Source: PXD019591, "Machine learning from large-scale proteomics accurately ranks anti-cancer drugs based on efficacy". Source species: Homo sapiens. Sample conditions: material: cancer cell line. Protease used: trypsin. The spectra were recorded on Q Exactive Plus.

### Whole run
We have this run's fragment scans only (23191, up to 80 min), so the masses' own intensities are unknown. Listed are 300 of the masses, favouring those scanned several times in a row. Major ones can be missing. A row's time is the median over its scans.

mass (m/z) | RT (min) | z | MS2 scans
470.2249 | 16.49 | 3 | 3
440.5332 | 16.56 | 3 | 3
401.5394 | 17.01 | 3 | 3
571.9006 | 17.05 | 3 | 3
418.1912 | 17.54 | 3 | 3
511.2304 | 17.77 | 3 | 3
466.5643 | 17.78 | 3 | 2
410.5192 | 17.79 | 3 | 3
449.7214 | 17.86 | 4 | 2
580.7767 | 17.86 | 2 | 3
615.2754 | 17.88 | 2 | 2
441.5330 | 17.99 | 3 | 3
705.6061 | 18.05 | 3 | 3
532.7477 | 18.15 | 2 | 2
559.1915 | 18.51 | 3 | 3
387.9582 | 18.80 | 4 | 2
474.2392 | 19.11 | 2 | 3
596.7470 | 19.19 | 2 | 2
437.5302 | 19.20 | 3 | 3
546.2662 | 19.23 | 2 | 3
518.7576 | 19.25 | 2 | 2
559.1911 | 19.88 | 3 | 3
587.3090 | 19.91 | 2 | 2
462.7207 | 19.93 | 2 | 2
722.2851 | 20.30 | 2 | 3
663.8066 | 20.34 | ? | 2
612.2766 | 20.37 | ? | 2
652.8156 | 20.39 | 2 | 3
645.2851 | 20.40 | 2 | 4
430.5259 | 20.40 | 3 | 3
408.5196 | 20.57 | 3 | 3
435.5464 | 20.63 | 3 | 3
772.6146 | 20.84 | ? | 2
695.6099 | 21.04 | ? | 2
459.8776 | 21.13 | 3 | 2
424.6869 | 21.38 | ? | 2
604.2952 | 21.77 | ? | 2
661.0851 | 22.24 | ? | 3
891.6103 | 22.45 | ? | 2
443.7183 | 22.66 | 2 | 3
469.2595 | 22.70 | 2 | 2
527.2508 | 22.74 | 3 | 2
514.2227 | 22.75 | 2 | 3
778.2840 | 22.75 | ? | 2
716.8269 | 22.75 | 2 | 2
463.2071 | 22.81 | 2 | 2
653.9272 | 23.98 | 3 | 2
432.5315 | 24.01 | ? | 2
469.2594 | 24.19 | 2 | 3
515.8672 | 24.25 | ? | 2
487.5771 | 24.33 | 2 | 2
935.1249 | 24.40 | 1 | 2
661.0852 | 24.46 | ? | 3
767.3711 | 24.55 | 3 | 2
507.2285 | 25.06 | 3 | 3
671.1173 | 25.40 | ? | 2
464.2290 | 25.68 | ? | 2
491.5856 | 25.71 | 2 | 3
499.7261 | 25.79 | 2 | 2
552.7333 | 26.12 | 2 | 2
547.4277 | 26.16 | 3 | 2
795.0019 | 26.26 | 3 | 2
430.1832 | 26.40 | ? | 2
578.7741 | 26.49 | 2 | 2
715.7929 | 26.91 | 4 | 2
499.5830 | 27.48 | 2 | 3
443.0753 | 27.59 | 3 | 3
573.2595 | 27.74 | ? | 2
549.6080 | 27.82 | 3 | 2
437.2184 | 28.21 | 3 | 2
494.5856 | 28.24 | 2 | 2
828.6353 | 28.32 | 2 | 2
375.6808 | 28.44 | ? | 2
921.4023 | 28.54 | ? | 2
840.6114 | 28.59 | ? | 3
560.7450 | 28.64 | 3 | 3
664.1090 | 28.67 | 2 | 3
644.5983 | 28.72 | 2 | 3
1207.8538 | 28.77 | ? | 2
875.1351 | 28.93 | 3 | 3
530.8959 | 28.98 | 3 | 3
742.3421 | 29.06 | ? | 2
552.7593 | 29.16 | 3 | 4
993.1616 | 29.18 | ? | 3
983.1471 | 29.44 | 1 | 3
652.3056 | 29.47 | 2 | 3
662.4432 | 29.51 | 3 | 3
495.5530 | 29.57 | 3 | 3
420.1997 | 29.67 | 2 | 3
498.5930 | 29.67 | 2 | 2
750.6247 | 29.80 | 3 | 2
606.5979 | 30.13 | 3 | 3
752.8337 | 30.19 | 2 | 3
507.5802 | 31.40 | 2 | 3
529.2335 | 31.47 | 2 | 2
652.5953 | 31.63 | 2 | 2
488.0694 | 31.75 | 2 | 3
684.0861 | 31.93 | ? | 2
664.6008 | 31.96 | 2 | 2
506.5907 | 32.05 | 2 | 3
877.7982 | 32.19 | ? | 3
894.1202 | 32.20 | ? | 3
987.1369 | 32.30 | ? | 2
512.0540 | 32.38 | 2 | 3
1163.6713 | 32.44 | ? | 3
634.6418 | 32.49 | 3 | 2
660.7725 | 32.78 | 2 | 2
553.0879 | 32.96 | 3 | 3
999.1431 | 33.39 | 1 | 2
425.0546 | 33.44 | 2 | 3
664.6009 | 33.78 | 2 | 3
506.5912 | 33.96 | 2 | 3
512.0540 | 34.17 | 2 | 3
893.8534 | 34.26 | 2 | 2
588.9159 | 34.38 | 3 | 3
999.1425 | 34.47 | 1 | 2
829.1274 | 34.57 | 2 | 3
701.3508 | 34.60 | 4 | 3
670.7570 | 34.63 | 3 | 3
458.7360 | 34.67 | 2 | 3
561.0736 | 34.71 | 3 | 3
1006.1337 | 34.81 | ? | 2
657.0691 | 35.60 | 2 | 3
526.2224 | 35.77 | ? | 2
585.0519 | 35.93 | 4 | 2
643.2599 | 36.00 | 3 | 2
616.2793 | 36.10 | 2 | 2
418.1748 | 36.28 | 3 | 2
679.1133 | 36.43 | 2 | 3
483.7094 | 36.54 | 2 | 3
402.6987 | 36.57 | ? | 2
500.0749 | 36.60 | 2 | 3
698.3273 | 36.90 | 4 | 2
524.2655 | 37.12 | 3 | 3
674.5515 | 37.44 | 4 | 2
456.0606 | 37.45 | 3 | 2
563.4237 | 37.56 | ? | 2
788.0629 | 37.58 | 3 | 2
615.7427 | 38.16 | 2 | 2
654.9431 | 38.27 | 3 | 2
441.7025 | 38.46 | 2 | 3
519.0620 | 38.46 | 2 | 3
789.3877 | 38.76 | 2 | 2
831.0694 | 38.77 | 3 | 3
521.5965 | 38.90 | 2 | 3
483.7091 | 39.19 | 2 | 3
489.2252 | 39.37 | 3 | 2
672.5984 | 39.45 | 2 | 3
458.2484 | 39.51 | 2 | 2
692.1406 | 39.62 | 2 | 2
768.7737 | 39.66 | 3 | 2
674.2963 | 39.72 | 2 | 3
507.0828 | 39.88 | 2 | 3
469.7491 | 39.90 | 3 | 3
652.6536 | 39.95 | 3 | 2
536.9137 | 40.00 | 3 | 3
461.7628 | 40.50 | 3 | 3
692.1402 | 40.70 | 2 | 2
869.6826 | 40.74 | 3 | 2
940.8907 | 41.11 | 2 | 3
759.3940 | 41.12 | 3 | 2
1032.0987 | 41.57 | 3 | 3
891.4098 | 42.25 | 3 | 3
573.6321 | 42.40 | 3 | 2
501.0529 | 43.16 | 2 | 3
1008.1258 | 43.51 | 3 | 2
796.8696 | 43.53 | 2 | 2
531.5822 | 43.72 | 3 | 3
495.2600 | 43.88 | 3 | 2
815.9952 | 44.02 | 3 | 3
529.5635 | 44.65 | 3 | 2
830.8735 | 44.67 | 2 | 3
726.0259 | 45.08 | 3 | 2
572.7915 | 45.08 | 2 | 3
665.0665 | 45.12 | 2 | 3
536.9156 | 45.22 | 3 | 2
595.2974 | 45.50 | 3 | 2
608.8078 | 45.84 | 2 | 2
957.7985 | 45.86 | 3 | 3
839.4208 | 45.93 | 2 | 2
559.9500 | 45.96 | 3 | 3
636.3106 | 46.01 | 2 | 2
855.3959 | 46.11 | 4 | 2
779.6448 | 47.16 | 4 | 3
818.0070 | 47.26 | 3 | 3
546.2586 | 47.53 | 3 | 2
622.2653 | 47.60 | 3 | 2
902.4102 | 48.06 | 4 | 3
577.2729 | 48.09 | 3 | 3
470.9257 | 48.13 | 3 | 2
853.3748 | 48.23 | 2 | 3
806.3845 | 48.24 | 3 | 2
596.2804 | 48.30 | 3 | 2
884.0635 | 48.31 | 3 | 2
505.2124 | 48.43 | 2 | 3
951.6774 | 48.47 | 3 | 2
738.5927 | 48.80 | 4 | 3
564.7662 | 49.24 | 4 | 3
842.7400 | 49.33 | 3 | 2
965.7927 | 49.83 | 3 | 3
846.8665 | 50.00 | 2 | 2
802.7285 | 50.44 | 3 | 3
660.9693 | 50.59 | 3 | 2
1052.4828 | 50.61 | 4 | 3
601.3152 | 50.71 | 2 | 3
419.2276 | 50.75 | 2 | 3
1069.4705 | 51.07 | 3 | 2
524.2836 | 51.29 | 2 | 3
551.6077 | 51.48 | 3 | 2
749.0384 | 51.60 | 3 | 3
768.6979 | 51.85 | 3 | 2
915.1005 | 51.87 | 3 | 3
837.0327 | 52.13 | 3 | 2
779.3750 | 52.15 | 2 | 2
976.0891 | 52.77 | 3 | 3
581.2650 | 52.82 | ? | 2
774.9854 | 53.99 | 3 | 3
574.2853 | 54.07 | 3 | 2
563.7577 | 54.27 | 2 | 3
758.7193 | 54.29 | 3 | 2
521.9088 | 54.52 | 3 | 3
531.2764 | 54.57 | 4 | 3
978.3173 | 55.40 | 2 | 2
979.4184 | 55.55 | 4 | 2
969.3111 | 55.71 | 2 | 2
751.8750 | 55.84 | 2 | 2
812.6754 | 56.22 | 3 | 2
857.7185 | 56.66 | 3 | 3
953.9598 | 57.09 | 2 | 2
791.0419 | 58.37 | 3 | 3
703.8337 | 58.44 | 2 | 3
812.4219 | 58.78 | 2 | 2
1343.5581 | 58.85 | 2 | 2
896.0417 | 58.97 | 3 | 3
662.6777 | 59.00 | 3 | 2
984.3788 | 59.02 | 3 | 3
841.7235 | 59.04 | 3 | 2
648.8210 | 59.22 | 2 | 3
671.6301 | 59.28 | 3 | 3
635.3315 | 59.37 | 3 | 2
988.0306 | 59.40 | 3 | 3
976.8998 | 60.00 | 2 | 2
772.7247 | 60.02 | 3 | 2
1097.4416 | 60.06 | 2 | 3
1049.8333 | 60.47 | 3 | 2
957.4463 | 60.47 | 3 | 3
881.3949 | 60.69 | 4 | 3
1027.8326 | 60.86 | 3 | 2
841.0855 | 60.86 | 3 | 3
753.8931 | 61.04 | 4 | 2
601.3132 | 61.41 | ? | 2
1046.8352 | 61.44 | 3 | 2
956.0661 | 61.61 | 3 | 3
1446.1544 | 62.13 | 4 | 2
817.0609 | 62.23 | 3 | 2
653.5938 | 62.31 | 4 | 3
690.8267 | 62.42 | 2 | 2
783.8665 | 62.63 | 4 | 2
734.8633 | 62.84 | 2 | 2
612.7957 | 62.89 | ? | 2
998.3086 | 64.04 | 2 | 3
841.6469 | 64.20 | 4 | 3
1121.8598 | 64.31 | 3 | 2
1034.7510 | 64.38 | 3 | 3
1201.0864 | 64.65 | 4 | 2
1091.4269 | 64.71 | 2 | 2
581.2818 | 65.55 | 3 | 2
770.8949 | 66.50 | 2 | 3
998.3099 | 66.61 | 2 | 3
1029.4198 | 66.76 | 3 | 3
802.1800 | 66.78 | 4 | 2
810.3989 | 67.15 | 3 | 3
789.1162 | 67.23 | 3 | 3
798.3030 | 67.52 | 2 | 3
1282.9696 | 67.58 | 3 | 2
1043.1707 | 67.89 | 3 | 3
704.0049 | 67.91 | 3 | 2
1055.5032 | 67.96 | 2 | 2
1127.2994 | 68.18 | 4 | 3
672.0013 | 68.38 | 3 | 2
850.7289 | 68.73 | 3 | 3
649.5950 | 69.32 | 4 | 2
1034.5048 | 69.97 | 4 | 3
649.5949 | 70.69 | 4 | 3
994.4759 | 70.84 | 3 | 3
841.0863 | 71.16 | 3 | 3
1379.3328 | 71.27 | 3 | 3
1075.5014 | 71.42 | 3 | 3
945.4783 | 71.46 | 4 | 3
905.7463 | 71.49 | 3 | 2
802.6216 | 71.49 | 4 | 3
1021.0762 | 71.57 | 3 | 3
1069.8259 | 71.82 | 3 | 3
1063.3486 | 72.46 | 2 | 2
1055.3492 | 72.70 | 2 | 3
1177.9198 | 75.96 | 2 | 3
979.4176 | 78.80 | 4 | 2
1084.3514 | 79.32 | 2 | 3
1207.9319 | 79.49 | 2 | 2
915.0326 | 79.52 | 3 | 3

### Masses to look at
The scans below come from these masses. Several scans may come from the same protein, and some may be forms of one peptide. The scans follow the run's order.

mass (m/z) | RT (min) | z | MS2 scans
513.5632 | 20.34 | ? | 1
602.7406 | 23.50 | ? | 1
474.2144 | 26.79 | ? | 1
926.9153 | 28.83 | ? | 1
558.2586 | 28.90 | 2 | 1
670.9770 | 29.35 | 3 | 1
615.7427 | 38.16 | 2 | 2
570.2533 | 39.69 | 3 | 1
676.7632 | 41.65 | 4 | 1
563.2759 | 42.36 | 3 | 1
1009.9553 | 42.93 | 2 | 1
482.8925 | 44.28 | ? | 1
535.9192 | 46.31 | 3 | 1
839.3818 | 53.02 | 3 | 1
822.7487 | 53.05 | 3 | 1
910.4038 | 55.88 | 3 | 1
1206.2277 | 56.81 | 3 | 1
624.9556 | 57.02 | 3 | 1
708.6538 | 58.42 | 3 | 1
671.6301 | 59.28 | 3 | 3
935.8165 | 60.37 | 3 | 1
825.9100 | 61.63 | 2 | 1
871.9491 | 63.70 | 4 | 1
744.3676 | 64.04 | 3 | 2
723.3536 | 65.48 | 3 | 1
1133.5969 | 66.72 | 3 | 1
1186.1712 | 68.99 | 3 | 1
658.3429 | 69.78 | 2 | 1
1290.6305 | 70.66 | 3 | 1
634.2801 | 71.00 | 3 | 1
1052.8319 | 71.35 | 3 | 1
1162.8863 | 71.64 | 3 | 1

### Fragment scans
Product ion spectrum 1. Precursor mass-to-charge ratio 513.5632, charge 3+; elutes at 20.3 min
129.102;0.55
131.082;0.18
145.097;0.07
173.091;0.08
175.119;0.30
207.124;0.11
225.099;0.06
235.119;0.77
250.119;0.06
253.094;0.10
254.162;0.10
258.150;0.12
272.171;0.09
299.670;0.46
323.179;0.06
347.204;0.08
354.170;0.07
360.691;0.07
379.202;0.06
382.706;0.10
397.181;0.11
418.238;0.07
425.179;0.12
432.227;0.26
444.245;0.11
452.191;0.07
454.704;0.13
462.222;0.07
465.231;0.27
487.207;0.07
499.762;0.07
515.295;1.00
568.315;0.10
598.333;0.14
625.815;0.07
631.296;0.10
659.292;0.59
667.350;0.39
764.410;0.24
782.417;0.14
Annotated peaks:
175.119 y1
347.204 y3
418.238 y4
515.295 y5
258.150 y5^2
173.091 b2
425.179 b4
659.292 b6
598.333 y6-H3PO4
299.670 y6-H3PO4^2
782.417 y8-H3PO4
145.097 a2
397.181 a4
631.296 a6
207.124 internal HP-CO
225.099 internal DH-CO
235.119 internal HP
253.094 internal DH
487.207 internal DHPH
Proposed peptide: ATDHPHPST[Phospho]PATAR (90%); else ATDHPHPS[Phospho]TPATAR (5%)
These differ only in where the modification sits.

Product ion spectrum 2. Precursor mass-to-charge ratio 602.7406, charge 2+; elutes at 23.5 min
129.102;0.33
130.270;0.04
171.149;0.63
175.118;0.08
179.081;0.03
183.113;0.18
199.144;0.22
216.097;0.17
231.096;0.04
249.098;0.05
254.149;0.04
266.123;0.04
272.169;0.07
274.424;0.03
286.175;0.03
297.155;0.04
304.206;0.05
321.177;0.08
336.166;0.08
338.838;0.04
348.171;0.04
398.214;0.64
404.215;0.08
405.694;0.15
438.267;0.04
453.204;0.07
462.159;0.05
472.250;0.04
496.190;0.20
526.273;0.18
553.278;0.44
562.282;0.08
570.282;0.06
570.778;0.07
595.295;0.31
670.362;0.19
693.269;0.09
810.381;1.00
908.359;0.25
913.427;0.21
Annotated peaks:
175.118 y1
496.190 y4
199.144 b2
286.175 b3
398.214 y4-H3PO4
526.273 y5-H3PO4
693.269 y6-H3PO4
908.359 y8-H3PO4
171.149 a2
Proposed peptide: VVSQS[Phospho]QPGS[Phospho]R (80%); else VVS[Phospho]QSQPGS[Phospho]R (20%)
These differ only in where the modification sits.

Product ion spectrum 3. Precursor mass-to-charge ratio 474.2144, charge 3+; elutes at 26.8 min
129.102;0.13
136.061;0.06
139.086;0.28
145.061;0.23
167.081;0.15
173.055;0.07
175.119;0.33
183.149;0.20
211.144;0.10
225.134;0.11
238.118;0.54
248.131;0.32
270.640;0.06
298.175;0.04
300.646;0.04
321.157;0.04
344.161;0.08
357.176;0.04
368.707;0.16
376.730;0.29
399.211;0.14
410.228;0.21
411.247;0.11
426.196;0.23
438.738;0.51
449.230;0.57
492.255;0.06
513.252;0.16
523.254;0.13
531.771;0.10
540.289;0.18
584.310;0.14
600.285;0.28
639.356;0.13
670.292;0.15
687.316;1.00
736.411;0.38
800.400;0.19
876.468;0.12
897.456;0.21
Annotated peaks:
175.119 y1
399.211 y3
513.252 y4
600.285 y5
300.646 y5^2
687.316 y6
344.161 y6^2
800.400 y7
897.456 y8
449.230 y8^2
670.292 y6-NH3
167.081 b2-H3PO4
238.118 b3-H3PO4
426.196 b5-H3PO4
523.254 b6-H3PO4
183.149 internal PI-CO
211.144 internal PI
298.175 internal SPI
357.176 internal PATS
Proposed peptide: S[Phospho]PATSPISSNSHR (80%); else SPATS[Phospho]PISSNSHR (10%)
These differ only in where the modification sits.

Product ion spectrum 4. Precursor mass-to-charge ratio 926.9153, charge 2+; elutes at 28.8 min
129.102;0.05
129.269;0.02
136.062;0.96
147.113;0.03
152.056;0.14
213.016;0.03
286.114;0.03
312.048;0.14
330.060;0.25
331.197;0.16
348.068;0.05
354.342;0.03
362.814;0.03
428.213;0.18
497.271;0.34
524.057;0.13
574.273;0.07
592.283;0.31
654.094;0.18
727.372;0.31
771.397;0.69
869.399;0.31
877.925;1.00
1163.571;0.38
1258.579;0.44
Annotated peaks:
147.113 y1
331.197 y3
592.283 b7
1258.579 b13
497.271 y5-H3PO4
1163.571 y11-H3PO4
574.273 b7-H2O
129.102 a2
877.925 precursor-H3PO4^2
Proposed peptide: GVGSGPHPPDTQQPS[Phospho]PSK (60%)

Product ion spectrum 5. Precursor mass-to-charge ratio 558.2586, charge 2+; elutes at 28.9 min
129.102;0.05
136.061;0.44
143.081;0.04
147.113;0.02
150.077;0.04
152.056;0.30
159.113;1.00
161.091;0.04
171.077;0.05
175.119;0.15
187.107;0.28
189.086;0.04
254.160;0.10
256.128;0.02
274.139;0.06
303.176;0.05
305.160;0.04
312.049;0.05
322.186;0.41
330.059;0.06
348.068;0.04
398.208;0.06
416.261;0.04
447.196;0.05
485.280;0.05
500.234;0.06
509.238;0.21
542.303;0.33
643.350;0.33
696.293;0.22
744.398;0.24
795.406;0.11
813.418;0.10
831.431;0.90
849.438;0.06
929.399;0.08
Annotated peaks:
175.119 y1
303.176 y2
416.261 y3
929.399 y8
187.107 b2
274.139 b3
485.280 y4-H3PO4
542.303 y5-H3PO4
643.350 y6-H3PO4
744.398 y7-H3PO4
831.431 y8-H3PO4
256.128 b3-H2O
159.113 a2
161.091 internal ST-CO
171.077 internal ST-H2O
189.086 internal ST
Proposed peptide: SVSTTGS[Phospho]LQR (98%)

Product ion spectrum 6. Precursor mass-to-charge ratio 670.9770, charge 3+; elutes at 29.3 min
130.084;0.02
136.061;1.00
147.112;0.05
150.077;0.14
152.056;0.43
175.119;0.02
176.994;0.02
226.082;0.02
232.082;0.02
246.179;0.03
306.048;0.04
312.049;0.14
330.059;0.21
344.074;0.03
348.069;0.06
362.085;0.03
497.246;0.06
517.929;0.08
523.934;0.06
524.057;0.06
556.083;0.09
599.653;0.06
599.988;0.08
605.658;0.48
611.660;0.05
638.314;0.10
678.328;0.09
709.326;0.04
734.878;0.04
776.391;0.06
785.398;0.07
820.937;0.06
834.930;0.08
Annotated peaks: none
Proposed peptide: unassigned

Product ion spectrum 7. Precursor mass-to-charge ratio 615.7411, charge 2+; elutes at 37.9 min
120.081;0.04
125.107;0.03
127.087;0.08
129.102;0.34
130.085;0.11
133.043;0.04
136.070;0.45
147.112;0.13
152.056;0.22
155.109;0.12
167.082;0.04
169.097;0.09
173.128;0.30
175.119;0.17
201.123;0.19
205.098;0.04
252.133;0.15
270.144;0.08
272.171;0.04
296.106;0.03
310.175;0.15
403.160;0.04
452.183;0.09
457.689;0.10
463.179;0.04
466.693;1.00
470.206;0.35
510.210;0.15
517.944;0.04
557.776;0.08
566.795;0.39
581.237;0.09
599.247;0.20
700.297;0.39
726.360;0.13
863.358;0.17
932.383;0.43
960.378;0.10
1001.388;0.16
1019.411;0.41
Annotated peaks:
147.112 y1
310.175 y2
470.206 y3
599.247 y4
700.297 y5
863.358 y6
201.123 b2
129.102 y1-H2O
130.085 y1-NH3
581.237 y4-H2O
932.383 y7-H3PO4
466.693 y7-H3PO4^2
1019.411 y8-H3PO4
510.210 y8-H3PO4^2
270.144 b3-H3PO4
173.128 a2
133.043 immonium C(cam)
Proposed peptide: LSS[Phospho]YTEC[Carbamidomethyl]YK (99%)

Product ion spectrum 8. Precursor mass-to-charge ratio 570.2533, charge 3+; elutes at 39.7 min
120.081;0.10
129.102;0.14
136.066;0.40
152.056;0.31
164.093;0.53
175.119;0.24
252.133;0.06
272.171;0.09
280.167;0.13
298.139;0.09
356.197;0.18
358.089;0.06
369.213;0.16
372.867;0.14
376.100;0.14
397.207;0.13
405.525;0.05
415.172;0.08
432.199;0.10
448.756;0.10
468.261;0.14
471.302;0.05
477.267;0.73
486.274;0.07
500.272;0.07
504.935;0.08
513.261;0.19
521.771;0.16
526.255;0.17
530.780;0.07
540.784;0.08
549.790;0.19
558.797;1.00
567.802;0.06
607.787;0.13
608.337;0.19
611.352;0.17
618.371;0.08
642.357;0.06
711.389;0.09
Annotated peaks:
175.119 y1
280.167 y4^2
298.139 b3
397.207 b4
642.357 y5-H2O
486.274 y9-H3PO4^2
526.255 y9-H2O^2
607.787 y10-H3PO4^2
369.213 a4
Proposed peptide: [Gln->pyro-Glu]-QSVVY[Phospho]GGKS[Phospho]TIRDR (35%); else [Gln->pyro-Glu]-QSVVY[Phospho]GGKST[Phospho]IRDR (30%); else [Gln->pyro-Glu]-QSVVYGGKS[Phospho]T[Phospho]IRDR (15%); else S[Phospho]SGPYGGGGQYFAKPR (10%)

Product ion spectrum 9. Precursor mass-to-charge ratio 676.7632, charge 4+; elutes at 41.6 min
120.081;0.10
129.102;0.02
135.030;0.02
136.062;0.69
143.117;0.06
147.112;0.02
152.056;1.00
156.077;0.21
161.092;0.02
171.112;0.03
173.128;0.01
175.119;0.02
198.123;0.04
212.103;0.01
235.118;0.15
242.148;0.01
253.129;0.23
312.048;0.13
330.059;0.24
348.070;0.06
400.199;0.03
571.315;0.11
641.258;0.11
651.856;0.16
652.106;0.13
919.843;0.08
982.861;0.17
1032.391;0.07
Annotated peaks: none
Proposed peptide: no confident match

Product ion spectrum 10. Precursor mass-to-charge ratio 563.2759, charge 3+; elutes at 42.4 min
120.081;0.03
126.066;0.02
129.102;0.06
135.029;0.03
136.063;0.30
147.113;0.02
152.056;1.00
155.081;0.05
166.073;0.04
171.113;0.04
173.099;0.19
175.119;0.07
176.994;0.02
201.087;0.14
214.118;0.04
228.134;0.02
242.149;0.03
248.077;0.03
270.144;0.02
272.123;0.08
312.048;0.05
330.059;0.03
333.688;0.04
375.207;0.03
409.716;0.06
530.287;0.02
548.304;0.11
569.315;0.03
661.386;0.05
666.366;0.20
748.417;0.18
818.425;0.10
Annotated peaks:
175.119 y1
569.315 y5
666.366 y6
333.688 y6^2
201.087 b2
272.123 b3
375.207 y7-H3PO4^2
Proposed peptide: AEAAAVAGLST[Phospho]PGSLHR (80%); else AEAAAVAGLS[Phospho]TPGSLHR (5%)
These differ only in where the modification sits.

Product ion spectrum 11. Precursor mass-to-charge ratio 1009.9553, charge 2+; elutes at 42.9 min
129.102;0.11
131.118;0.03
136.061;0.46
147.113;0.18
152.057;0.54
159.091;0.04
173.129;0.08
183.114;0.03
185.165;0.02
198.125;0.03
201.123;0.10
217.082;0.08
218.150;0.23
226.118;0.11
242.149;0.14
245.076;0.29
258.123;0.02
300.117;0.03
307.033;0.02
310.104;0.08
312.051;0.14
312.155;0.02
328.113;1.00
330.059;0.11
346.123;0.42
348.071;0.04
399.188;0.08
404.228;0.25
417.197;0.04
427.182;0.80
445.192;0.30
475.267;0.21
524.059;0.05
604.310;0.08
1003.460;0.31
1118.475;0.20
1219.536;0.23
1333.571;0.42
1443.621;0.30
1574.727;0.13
Annotated peaks:
147.113 y1
218.150 y2
404.228 y3
475.267 y4
604.310 y5
1003.460 y9
1118.475 y10
1219.536 y11
1333.571 y12
1574.727 y14
245.076 b2
346.123 b3
445.192 b4
129.102 y1-H2O
201.123 y2-NH3
1443.621 y13-H2O
328.113 b3-H2O
427.182 b4-H2O
217.082 a2
417.197 a4
242.149 internal IQ
258.123 internal AW
159.091 immonium W
Proposed peptide: DQ[Deamidated]TVIQNTDGNNNEAWAK (98%)

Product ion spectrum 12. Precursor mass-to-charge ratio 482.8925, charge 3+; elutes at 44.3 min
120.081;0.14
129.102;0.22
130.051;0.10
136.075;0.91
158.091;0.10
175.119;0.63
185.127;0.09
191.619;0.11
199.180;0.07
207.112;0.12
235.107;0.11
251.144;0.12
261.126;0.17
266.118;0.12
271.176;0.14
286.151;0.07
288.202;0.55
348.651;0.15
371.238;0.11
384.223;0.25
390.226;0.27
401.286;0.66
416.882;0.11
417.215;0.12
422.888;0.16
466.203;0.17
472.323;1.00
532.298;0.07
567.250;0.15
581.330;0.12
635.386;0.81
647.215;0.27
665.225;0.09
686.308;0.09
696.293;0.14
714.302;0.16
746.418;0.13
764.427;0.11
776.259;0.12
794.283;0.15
Annotated peaks:
175.119 y1
288.202 y2
401.286 y3
472.323 y4
635.386 y5
764.427 y6
286.151 b2
158.091 y1-NH3
271.176 y2-NH3
746.418 y6-H2O
665.225 b5-H2O
714.302 b6-H3PO4
185.127 internal AL
207.112 internal YA-CO
235.107 internal YA
136.075 immonium Y
Proposed peptide: ERS[Phospho]ETEYALLR (90%); else ERSET[Phospho]EYALLR (10%)
These differ only in where the modification sits.

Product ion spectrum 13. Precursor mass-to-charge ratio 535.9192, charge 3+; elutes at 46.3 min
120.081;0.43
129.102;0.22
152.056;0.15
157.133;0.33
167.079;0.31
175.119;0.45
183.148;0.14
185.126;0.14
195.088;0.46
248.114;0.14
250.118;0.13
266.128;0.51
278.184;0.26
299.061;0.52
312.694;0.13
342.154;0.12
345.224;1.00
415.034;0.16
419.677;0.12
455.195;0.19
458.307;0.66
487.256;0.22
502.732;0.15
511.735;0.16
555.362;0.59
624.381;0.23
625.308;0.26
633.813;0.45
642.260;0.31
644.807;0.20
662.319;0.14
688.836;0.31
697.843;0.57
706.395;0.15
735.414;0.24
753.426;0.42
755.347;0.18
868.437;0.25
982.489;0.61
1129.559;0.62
Annotated peaks:
175.119 y1
345.224 y3
458.307 y4
555.362 y5
278.184 y5^2
185.126 b2
755.347 b7
624.381 y6-H3PO4
312.694 y6-H3PO4^2
753.426 y7-H3PO4
982.489 y9-H3PO4
1129.559 y10-H3PO4
633.813 y11-H3PO4^2
662.319 y12-H3PO4^2
697.843 y13-H3PO4^2
157.133 a2
195.088 internal GH
342.154 internal GHF
120.081 immonium F
Proposed peptide: IAGHFNDES[Phospho]PLGLR (99%)

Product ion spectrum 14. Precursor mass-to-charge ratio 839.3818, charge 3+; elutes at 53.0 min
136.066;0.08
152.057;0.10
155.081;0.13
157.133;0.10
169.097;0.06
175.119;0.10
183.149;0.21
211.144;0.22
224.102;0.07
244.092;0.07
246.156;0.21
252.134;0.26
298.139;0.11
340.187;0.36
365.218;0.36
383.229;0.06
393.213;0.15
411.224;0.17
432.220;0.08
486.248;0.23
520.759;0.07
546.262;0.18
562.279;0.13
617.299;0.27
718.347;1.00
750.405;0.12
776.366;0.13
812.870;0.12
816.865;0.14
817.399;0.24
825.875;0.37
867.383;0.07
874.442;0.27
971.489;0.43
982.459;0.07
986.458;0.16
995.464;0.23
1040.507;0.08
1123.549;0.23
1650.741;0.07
Annotated peaks:
175.119 y1
246.156 y2
432.220 y4
546.262 y5
617.299 y6
718.347 y7
874.442 y9
971.489 y10
486.248 y10^2
298.139 b3
411.224 b4
750.405 b7
1040.507 y11-H3PO4
520.759 y11-H3PO4^2
393.213 b4-H2O
383.229 a4
155.081 internal PG
169.097 internal PA
183.149 internal LP-CO
211.144 internal LP
340.187 internal PLE
Proposed peptide: EPALPLEPDSGGNTS[Phospho]PGVTANGEAR (98%)

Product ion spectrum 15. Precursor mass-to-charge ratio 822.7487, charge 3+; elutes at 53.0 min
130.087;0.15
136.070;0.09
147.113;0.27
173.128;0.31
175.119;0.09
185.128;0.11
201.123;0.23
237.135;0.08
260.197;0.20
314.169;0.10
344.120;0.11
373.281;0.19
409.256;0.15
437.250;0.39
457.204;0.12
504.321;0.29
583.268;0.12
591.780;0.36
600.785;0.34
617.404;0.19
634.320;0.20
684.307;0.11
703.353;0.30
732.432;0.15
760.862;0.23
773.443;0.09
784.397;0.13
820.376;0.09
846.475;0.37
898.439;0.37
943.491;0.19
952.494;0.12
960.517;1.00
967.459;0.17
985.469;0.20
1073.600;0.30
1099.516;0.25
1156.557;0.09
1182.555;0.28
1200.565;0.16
Annotated peaks:
260.197 y2
373.281 y3
617.404 y5
1073.600 y9
201.123 b2
437.250 b4
784.397 b7
898.439 b8
985.469 b9
1099.516 b10
967.459 b9-H2O
1182.555 b11-H3PO4
591.780 b11-H3PO4^2
173.128 a2
409.256 a4
237.135 internal VH
344.120 internal NND
457.204 internal LNND
Proposed peptide: SIVHPSYNSNT[Phospho]LNNDIMLIKL (85%)

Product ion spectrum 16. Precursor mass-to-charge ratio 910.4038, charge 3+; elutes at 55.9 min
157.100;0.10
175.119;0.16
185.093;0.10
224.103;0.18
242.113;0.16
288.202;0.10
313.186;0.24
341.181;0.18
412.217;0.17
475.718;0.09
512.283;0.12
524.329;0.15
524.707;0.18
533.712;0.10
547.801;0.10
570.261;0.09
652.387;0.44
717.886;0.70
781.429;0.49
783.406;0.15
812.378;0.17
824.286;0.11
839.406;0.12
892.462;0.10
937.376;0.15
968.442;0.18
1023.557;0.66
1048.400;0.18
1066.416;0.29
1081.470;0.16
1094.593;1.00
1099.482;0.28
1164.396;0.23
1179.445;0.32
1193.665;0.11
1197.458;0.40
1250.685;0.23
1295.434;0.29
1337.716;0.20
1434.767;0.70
Annotated peaks:
175.119 y1
288.202 y2
524.329 y4
652.387 y6
781.429 y7
1023.557 y9
512.283 y9^2
1094.593 y10
547.801 y10^2
1193.665 y11
1250.685 y12
1337.716 y13
1434.767 y14
717.886 y14^2
783.406 y15^2
1164.396 b9
1295.434 b10
892.462 y8-H2O
570.261 b5-H3PO4
824.286 b7-H3PO4
937.376 b8-H3PO4
1066.416 b9-H3PO4
533.712 b9-H3PO4^2
1197.458 b10-H3PO4
185.093 internal PS
224.103 internal PSG-H2O
242.113 internal PSG
341.181 internal PSGV
412.217 internal PSGVA
Proposed peptide: RQESS[Phospho]SS[Phospho]LEMPSGVALEEGAHVLR (25%); else RQESS[Phospho]S[Phospho]SLEMPSGVALEEGAHVLR (20%); else RQES[Phospho]SSS[Phospho]LEMPSGVALEEGAHVLR (20%); else RQESSS[Phospho]S[Phospho]LEMPSGVALEEGAHVLR (15%)
These differ only in where the modification sits.

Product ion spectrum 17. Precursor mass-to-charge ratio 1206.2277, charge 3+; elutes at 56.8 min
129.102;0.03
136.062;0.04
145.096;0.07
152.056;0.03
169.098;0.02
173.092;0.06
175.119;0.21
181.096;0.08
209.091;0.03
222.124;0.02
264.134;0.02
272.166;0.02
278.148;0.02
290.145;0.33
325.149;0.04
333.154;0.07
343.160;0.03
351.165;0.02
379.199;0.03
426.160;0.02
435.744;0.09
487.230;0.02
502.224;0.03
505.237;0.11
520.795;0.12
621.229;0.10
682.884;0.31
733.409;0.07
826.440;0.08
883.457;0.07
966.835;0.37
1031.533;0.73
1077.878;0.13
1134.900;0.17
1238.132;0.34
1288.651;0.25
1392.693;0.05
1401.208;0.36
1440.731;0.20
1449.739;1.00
Annotated peaks:
175.119 y1
290.145 y2
502.224 y4
379.199 y6^2
435.744 y7^2
520.795 y9^2
682.884 y12^2
733.409 y13^2
826.440 y15^2
883.457 y16^2
1031.533 y19^2
1238.132 y24^2
1288.651 y25^2
1401.208 y27^2
1449.739 y28^2
173.092 b2
1392.693 y27-NH3^2
1440.731 y28-H2O^2
343.160 b4-H3PO4
621.229 b6-H3PO4
145.096 a2
Proposed peptide: TAST[Phospho]PT[Phospho]PPQTGGGLEPQANGETPQVAVIVRPDDR (60%); else TAS[Phospho]TPT[Phospho]PPQTGGGLEPQANGETPQVAVIVRPDDR (30%); else TAS[Phospho]T[Phospho]PTPPQTGGGLEPQANGETPQVAVIVRPDDR (10%)
These differ only in where the modification sits.

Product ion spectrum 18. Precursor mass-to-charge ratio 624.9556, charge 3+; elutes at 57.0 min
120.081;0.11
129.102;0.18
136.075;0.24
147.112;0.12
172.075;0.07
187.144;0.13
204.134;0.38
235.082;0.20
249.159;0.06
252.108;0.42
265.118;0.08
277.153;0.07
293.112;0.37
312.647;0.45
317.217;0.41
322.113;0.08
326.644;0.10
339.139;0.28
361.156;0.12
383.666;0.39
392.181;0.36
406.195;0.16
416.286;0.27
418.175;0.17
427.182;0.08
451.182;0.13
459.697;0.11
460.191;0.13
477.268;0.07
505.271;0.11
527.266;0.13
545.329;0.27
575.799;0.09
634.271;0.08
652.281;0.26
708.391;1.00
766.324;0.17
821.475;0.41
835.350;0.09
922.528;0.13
Annotated peaks:
147.112 y1
204.134 y2
317.217 y3
416.286 y4
545.329 y5
708.391 y6
821.475 y7
922.528 y8
252.108 b2
339.139 b3
129.102 y1-H2O
235.082 b2-NH3
322.113 b3-NH3
652.281 b6-H3PO4
326.644 b6-H3PO4^2
766.324 b7-H3PO4
383.666 b7-H3PO4^2
427.182 b8-H3PO4^2
249.159 internal IY-CO
265.118 internal YE-CO
277.153 internal IY
293.112 internal YE
392.181 internal YEV
406.195 internal IYE
120.081 immonium F
136.075 immonium Y
Proposed peptide: NHSPS[Phospho]FNSTIYEVIGK (95%)

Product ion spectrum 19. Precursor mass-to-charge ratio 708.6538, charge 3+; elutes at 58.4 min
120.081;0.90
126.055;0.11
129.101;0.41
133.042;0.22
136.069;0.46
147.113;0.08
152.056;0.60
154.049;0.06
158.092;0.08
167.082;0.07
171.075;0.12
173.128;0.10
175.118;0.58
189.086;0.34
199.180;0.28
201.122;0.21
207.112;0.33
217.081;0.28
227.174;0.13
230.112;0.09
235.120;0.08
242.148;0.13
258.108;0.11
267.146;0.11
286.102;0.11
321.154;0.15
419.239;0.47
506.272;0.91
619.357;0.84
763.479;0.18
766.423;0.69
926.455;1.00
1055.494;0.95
Annotated peaks:
175.118 y1
419.239 y3
506.272 y4
619.357 y5
766.423 y6
926.455 y7
1055.494 y8
158.092 y1-NH3
173.128 internal LS-CO
201.122 internal LS
230.112 internal TQ
242.148 internal QI
258.108 internal QE
120.081 immonium F
133.042 immonium C(cam)
Proposed peptide: KSSS[Phospho]ETQIQEC[Carbamidomethyl]FLSPFR (25%); else KSS[Phospho]SETQIQEC[Carbamidomethyl]FLSPFR (25%); else KS[Phospho]SSETQIQEC[Carbamidomethyl]FLSPFR (20%); else KSSSET[Phospho]QIQEC[Carbamidomethyl]FLSPFR (20%)
These differ only in where the modification sits.

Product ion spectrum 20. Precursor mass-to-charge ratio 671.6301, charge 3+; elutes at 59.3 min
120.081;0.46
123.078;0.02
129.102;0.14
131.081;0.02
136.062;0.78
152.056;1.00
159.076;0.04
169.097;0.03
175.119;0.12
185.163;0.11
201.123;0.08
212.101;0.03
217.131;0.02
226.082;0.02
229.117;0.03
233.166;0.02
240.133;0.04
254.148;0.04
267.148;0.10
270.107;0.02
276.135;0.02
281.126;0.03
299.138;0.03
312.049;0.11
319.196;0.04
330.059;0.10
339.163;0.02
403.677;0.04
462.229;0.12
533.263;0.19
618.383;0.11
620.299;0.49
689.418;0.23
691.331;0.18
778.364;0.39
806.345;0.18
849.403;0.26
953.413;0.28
Annotated peaks:
175.119 y1
462.229 y4
533.263 y5
620.299 y6
691.331 y7
778.364 y8
849.403 y9
806.345 b7-H3PO4
953.413 b8-H3PO4
267.148 a2
131.081 internal AS-CO
159.076 internal AS
276.135 internal FQ
120.081 immonium F
Proposed peptide: FFQGS[Phospho]QEFLASASASAER (99%)

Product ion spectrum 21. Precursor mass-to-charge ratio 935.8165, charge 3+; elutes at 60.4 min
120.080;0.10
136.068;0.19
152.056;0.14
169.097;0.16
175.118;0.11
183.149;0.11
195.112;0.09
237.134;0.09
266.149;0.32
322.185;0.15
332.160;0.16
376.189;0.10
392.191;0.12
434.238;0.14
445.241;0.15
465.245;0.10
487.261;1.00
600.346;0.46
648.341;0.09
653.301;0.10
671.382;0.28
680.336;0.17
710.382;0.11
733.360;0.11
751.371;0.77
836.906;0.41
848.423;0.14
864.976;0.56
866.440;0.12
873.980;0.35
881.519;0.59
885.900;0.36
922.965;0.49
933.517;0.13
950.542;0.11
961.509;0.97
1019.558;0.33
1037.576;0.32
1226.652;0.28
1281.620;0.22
Annotated peaks:
175.118 y1
487.261 y4
600.346 y5
671.382 y6
881.519 y8
922.965 y17^2
237.134 b2
465.245 b4
680.336 b6
751.371 b7
376.189 b7^2
848.423 b8
961.509 b9
1226.652 b12
950.542 y9-H3PO4
1037.576 y10-H3PO4
873.980 y17-H3PO4^2
332.160 b6-NH3^2
733.360 b7-H2O
933.517 a9
169.097 internal AP
195.112 internal PP
266.149 internal PPA
434.238 internal PPAPA
445.241 internal PAYL
Proposed peptide: HVEVSQAPLPPAPAYLSS[Phospho]PLALPSQR (85%); else HVEVSQAPLPPAPAYLS[Phospho]SPLALPSQR (10%)
These differ only in where the modification sits.

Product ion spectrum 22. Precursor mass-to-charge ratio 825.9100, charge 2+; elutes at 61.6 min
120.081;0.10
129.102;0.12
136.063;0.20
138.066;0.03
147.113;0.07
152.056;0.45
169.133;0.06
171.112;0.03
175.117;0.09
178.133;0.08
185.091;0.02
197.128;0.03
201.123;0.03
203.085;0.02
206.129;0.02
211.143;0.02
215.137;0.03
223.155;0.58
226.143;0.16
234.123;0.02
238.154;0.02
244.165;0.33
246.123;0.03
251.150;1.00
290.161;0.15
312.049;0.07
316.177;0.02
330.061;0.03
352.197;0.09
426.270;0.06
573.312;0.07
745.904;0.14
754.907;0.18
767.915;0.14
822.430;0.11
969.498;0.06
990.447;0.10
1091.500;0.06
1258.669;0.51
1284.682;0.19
Annotated peaks:
147.113 y1
244.165 y2
251.150 b2
352.197 b3
822.430 b7
969.498 b8
129.102 y1-H2O
426.270 y4-H3PO4
223.155 a2
197.128 internal LT-H2O
201.123 internal TV
211.143 internal LP
215.137 internal LT
120.081 immonium F
Proposed peptide: HLTVEELFGTS[Phospho]LPK (85%); else HLTVEELFGT[Phospho]SLPK (15%)
These differ only in where the modification sits.

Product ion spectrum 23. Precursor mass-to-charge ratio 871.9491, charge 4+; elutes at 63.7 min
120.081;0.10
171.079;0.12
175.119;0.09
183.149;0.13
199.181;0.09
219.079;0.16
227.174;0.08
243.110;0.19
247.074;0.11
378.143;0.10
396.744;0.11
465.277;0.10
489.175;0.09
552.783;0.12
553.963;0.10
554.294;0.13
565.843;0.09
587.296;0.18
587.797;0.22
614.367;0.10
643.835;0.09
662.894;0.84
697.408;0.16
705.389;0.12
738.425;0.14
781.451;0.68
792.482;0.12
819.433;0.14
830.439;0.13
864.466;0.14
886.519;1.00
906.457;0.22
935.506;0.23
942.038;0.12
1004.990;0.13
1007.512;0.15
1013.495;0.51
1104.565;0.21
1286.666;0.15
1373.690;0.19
Annotated peaks:
175.119 y1
792.482 y7
396.744 y7^2
565.843 y10^2
614.367 y11^2
662.894 y12^2
830.439 y15^2
553.963 y15^3
935.506 y17^2
227.174 b2
697.408 y13-H3PO4^2
781.451 y15-H3PO4^2
886.519 y17-H3PO4^2
199.181 a2
378.143 internal S[Phospho]PL
554.294 internal PQQSL
Proposed peptide: ILEGPQQSLSGS[Phospho]PLQPIPAS[Phospho]PPPQIPPGLRPR (50%); else ILEGPQQS[Phospho]LSGSPLQPIPAS[Phospho]PPPQIPPGLRPR (20%); else ILEGPQQSLS[Phospho]GSPLQPIPAS[Phospho]PPPQIPPGLRPR (15%)
These differ only in where the modification sits.

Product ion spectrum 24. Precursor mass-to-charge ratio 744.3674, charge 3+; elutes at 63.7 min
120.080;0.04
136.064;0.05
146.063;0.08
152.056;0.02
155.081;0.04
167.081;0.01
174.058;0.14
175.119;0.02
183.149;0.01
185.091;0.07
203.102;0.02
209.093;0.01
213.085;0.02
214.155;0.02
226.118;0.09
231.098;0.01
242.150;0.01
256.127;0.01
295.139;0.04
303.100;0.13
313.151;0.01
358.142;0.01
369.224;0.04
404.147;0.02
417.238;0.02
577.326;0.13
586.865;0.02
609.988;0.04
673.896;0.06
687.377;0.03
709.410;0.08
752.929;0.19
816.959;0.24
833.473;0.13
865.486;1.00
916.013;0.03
Annotated peaks:
175.119 y1
369.224 y3
609.988 y18^3
174.058 b1
303.100 b2
404.147 b3
833.473 y8-H3PO4
417.238 y8-H3PO4^2
586.865 y11-H3PO4^2
673.896 y13-H3PO4^2
709.410 y14-H3PO4^2
752.929 y15-H3PO4^2
816.959 y17-H3PO4^2
865.486 y18-H3PO4^2
916.013 y19-H3PO4^2
146.063 a1
155.081 internal PG
203.102 internal ET-CO
213.085 internal ET-H2O
226.118 internal PGA
231.098 internal ET
256.127 internal TPG
313.151 internal PGAS
Proposed peptide: [Acetyl]-METPGASASSLLLPAAS[Phospho]RPPR (99%)

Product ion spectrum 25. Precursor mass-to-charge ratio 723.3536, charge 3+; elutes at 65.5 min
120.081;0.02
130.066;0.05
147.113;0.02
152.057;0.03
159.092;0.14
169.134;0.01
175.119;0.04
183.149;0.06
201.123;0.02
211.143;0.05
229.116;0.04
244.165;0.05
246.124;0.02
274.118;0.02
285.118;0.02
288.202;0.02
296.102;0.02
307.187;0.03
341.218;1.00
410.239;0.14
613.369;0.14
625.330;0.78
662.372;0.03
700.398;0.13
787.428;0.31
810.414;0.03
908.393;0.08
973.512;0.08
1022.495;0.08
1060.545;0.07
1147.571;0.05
Annotated peaks:
175.119 y1
288.202 y2
613.369 y5
307.187 y5^2
700.398 y6
787.428 y7
973.512 y8
1060.545 y9
1147.571 y10
810.414 y14^2
296.102 b2
908.393 b8
159.092 immonium W
Proposed peptide: KS[Phospho]PVGMLDLSSWSSPEVLR (99%)

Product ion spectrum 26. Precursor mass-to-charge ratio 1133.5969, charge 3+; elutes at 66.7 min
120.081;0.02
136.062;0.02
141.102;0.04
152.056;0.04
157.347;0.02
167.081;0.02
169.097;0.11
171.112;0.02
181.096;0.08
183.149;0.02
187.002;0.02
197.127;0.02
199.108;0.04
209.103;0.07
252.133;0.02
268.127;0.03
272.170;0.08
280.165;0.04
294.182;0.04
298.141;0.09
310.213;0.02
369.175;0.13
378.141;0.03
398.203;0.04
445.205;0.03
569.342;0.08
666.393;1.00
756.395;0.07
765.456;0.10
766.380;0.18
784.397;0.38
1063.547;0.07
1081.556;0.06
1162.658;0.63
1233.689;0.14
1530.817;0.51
Annotated peaks:
272.170 y2
569.342 y5
666.393 y6
765.456 y7
1162.658 y11
1233.689 y12
1530.817 y15
209.103 b2
784.397 b7
1081.556 b10
766.380 b7-H2O
1063.547 b10-H2O
141.102 internal AP-CO
169.097 internal AP
171.112 internal PT-CO
181.096 internal PT-H2O
197.127 internal PV
199.108 internal PT
294.182 internal VPP
298.141 internal PAE
310.213 internal PVL
369.175 internal PAEA
378.141 internal LS[Phospho]P
398.203 internal PTAQ
Proposed peptide: HAPTYTIPLSPVLS[Phospho]PTLPAEAPTAQVPPSLPR (75%); else HAPTYTIPLS[Phospho]PVLSPTLPAEAPTAQVPPSLPR (5%); else HAPTYTIPLSPVLSPT[Phospho]LPAEAPTAQVPPSLPR (5%)
These differ only in where the modification sits.

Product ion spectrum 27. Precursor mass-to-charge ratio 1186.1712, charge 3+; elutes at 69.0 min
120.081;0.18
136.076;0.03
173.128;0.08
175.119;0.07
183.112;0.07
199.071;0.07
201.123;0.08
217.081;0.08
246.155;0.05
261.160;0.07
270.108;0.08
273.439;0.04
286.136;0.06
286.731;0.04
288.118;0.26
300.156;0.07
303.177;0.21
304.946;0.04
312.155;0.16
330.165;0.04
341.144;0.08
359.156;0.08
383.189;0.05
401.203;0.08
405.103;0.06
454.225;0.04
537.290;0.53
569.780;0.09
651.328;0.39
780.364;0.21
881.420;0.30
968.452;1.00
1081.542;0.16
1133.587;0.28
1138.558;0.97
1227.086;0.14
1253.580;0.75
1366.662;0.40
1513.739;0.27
Annotated peaks:
175.119 y1
246.155 y2
303.177 y3
537.290 y5
651.328 y6
780.364 y7
881.420 y8
968.452 y9
1081.542 y10
1138.558 y11
569.780 y11^2
1253.580 y12
1366.662 y13
1513.739 y14
201.123 b2
330.165 b3
401.203 b4
183.112 b2-H2O
312.155 b3-H2O
383.189 b4-H2O
454.225 b5-H2O
173.128 a2
199.071 internal SE-H2O
217.081 internal SE
261.160 internal LF
270.108 internal SEA-H2O
288.118 internal SEA
300.156 internal EGL
341.144 internal ENP
359.156 internal SEAA
120.081 immonium F
Proposed peptide: LSEAAC[Carbamidomethyl]EDEDSAS[Phospho]EGLGELFLDGLSTENPHGAR (50%); else LSEAAC[Carbamidomethyl]EDEDS[Phospho]ASEGLGELFLDGLSTENPHGAR (50%)
These differ only in where the modification sits.

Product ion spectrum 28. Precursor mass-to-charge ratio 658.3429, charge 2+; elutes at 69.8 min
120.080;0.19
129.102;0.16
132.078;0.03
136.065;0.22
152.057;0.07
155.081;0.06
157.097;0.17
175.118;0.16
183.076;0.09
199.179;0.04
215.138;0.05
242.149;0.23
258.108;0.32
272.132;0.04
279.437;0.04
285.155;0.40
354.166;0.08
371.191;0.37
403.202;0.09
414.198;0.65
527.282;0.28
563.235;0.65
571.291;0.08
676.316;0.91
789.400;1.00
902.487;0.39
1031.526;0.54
Annotated peaks:
175.118 y1
403.202 y3
563.235 y4
676.316 y5
789.400 y6
902.487 y7
1031.526 y8
157.097 b1
285.155 b2
414.198 b3
527.282 b4
272.132 y2-NH3
571.291 y9-H2O^2
129.102 a1
258.108 internal QE
371.191 internal QEL
Proposed peptide: [Carbamyl]-LQELLLC[Carbamidomethyl]NNR (90%)

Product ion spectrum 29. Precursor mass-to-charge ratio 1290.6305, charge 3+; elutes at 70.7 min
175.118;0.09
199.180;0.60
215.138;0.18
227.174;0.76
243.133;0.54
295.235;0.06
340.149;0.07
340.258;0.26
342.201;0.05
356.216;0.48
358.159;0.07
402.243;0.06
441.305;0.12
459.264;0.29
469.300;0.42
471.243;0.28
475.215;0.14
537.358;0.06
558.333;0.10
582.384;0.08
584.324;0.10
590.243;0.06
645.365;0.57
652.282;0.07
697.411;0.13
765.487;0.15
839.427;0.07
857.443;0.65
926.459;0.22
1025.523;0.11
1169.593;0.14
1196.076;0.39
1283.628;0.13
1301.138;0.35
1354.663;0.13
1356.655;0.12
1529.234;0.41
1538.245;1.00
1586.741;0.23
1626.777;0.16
Annotated peaks:
175.118 y1
402.243 y4
459.264 y5
558.333 y6
645.365 y7
857.443 y9
227.174 b2
340.258 b3
469.300 b4
582.384 b5
697.411 b6
839.427 y9-H2O
926.459 y10-H3PO4
1025.523 y11-H3PO4
1169.593 y13-H3PO4
1283.628 y14-H3PO4
1354.663 y15-H3PO4
1626.777 y18-H3PO4
1196.076 y25-H3PO4^2
1301.138 y27-H3PO4^2
1538.245 y31-H3PO4^2
199.180 a2
441.305 a4
215.138 internal LE-CO
243.133 internal LE
340.149 internal ELD-H2O
356.216 internal ILE
358.159 internal ELD
471.243 internal LELD
475.215 internal PTFE
652.282 internal PTHMNA
Proposed peptide: LILELDPTFEPIPTHMNALGSQANGSVS[Phospho]PDSVGGGLR (98%)

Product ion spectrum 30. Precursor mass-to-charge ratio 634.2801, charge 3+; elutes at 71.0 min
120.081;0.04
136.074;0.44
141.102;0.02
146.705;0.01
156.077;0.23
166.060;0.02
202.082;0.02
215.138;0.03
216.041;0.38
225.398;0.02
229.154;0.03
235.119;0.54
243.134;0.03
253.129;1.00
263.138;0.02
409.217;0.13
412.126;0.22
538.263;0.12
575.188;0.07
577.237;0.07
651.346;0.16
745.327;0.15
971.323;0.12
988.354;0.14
Annotated peaks:
156.077 y1
253.129 y2
409.217 y4
538.263 y5
651.346 y6
202.082 b2
577.237 b5
745.327 b7
988.354 b8
235.119 y2-H2O
971.323 b8-NH3
215.138 internal LE-CO
243.134 internal LE
263.138 internal YV
412.126 internal PAY[Phospho]
575.188 internal PAY[Phospho]Y
120.081 immonium F
136.074 immonium Y
216.041 immonium Y(ph)
Proposed peptide: NSFNNPAY[Phospho]YVLEGVPH (75%); else NSFNNPAYY[Phospho]VLEGVPH (20%)
These differ only in where the modification sits.

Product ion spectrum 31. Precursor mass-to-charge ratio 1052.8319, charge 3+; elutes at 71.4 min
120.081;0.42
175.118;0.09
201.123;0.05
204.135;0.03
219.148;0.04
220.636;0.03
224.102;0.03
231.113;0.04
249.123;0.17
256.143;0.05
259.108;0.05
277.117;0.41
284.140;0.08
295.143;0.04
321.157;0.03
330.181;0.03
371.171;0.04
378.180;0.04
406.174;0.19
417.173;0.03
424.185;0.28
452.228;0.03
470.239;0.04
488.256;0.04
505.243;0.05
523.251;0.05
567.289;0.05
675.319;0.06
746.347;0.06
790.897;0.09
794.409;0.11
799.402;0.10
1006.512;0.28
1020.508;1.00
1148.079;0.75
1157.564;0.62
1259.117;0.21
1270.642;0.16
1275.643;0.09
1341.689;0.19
Annotated peaks:
175.118 y1
567.289 y5
794.409 y7
1020.508 y9
1157.564 y10
1270.642 y11
1341.689 y12
799.402 y14^2
1006.512 y18^2
1148.079 y20^2
277.117 b2
424.185 b3
523.251 b4
321.157 y2-NH3
790.897 y14-NH3^2
259.108 b2-H2O
406.174 b3-H2O
505.243 b4-H2O
249.123 a2
201.123 internal VT
256.143 internal PW-CO
284.140 internal PW
295.143 internal FF
371.171 internal PWS
470.239 internal PWSV
120.081 immonium F
Proposed peptide: EFFVTS[Phospho]APWSVIDQQAIHPELNGATYR (65%); else EFFVT[Phospho]SAPWSVIDQQAIHPELNGATYR (30%)
These differ only in where the modification sits.

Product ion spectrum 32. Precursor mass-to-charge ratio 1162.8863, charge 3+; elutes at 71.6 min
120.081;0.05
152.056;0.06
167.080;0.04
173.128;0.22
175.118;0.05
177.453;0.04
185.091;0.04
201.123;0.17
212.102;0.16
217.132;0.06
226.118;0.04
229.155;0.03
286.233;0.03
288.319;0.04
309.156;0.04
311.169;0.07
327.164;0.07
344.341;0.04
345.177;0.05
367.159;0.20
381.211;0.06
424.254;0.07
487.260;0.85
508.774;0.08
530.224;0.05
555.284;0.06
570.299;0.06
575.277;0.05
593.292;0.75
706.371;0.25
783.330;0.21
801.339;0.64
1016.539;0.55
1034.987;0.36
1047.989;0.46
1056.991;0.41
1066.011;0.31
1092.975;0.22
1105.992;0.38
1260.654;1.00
Annotated peaks:
381.211 y3
593.292 y5
706.371 y6
1016.539 y9
508.774 y9^2
1260.654 y11
201.123 b2
345.177 b4
575.277 y5-H2O
327.164 b4-H2O
173.128 a2
311.169 internal PNV
424.254 internal PNVL
120.081 immonium F
Proposed peptide: SLGSVS[Phospho]PSSSGFSSPHSGSTISIPFPNVLPDFSK (20%); else SLGSVSPSSSGFSS[Phospho]PHSGSTISIPFPNVLPDFSK (10%); else SLGSVSPSSSGFSSPHSGSTIS[Phospho]IPFPNVLPDFSK (10%)
These differ only in where the modification sits.

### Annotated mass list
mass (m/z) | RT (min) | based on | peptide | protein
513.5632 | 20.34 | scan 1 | ATDHPHPST[Phospho]PATAR (site uncertain) | CIT
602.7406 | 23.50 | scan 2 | VVSQS[Phospho]QPGS[Phospho]R (site uncertain) | a variant or close relative of CLASP1
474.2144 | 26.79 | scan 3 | S[Phospho]PATSPISSNSHR (site uncertain) | BIRC6
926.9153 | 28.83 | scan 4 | GVGSGPHPPDTQQPS[Phospho]PSK (uncertain) | TNS3, if the peptide is right
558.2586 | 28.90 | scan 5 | SVSTTGS[Phospho]LQR | CLASP1
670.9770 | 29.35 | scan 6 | unknown | -
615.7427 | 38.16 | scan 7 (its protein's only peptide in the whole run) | LSS[Phospho]YTEC[Carbamidomethyl]YK | MAP7D3 (rests on one peptide)
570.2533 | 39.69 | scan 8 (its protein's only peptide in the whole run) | [Gln->pyro-Glu]-QSVVY[Phospho]GGKS[Phospho]TIRDR (modification uncertain) | PRPF31 (rests on one peptide)
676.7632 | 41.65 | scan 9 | unknown | -
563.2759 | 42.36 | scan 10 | AEAAAVAGLST[Phospho]PGSLHR (site uncertain) | AGAP2
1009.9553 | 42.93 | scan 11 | DQ[Deamidated]TVIQNTDGNNNEAWAK | TF of Bos taurus, a contaminant
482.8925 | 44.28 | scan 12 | ERS[Phospho]ETEYALLR (site uncertain) | GCSAML
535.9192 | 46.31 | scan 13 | IAGHFNDES[Phospho]PLGLR | ARHGEF2
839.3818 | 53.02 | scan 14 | EPALPLEPDSGGNTS[Phospho]PGVTANGEAR | ARHGEF2
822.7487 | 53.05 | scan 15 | SIVHPSYNSNT[Phospho]LNNDIMLIKL | PRSS1 of Bos taurus, a contaminant
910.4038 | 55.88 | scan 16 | RQESS[Phospho]SS[Phospho]LEMPSGVALEEGAHVLR (only a guess) | TRAPPC10, if the peptide is right
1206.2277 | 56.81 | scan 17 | TAST[Phospho]PT[Phospho]PPQTGGGLEPQANGETPQVAVIVRPDDR (site uncertain) | EIF4G1
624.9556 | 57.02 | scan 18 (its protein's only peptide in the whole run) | NHSPS[Phospho]FNSTIYEVIGK | CD244 (rests on one peptide)
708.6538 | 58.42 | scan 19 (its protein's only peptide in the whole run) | KSSS[Phospho]ETQIQEC[Carbamidomethyl]FLSPFR (site uncertain) | RAD54L (rests on one peptide)
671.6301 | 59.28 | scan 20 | FFQGS[Phospho]QEFLASASASAER | ZC3HAV1
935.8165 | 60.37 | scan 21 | HVEVSQAPLPPAPAYLSS[Phospho]PLALPSQR (site uncertain) | IKBKG
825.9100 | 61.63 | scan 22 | HLTVEELFGTS[Phospho]LPK (site uncertain) | DCP1A
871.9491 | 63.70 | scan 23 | ILEGPQQSLSGS[Phospho]PLQPIPAS[Phospho]PPPQIPPGLRPR (site uncertain) | POLR1G
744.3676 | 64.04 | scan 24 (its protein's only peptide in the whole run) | [Acetyl]-METPGASASSLLLPAAS[Phospho]RPPR | ESS2 (rests on one peptide)
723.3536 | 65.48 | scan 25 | KS[Phospho]PVGMLDLSSWSSPEVLR | PCNT
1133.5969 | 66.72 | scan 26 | HAPTYTIPLSPVLS[Phospho]PTLPAEAPTAQVPPSLPR (site uncertain) | DCP1A
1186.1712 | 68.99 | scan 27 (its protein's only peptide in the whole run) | LSEAAC[Carbamidomethyl]EDEDSAS[Phospho]EGLGELFLDGLSTENPHGAR (site uncertain) | TTC4 (rests on one peptide)
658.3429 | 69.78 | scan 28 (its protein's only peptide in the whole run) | [Carbamyl]-LQELLLC[Carbamidomethyl]NNR | RABGGTA (rests on one peptide)
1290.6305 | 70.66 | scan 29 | LILELDPTFEPIPTHMNALGSQANGSVS[Phospho]PDSVGGGLR | TNS3
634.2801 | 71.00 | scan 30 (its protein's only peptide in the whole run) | NSFNNPAY[Phospho]YVLEGVPH (site uncertain) | INPPL1 (rests on one peptide)
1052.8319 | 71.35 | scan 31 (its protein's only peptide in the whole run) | EFFVTS[Phospho]APWSVIDQQAIHPELNGATYR (site uncertain) | CTBP2 (rests on one peptide)
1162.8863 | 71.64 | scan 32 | SLGSVS[Phospho]PSSSGFSSPHSGSTISIPFPNVLPDFSK (only a guess) | TNS3, if the peptide is right

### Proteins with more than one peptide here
- Scans 2 and 5: 2 peptides of CLIP-associating protein 1 (CLASP1, Q7Z460) or of its close relatives.
- Scans 13 and 14: 2 peptides of Rho guanine nucleotide exchange factor 2 (ARHGEF2, Q92974). These scans cover residues 155-168 and 682-706 of its 986 residues.
- Scans 22 and 26: 2 peptides of mRNA-decapping enzyme 1A (DCP1A, Q9NPI6). These scans cover residues 216-229 and 306-337 of its 582 residues.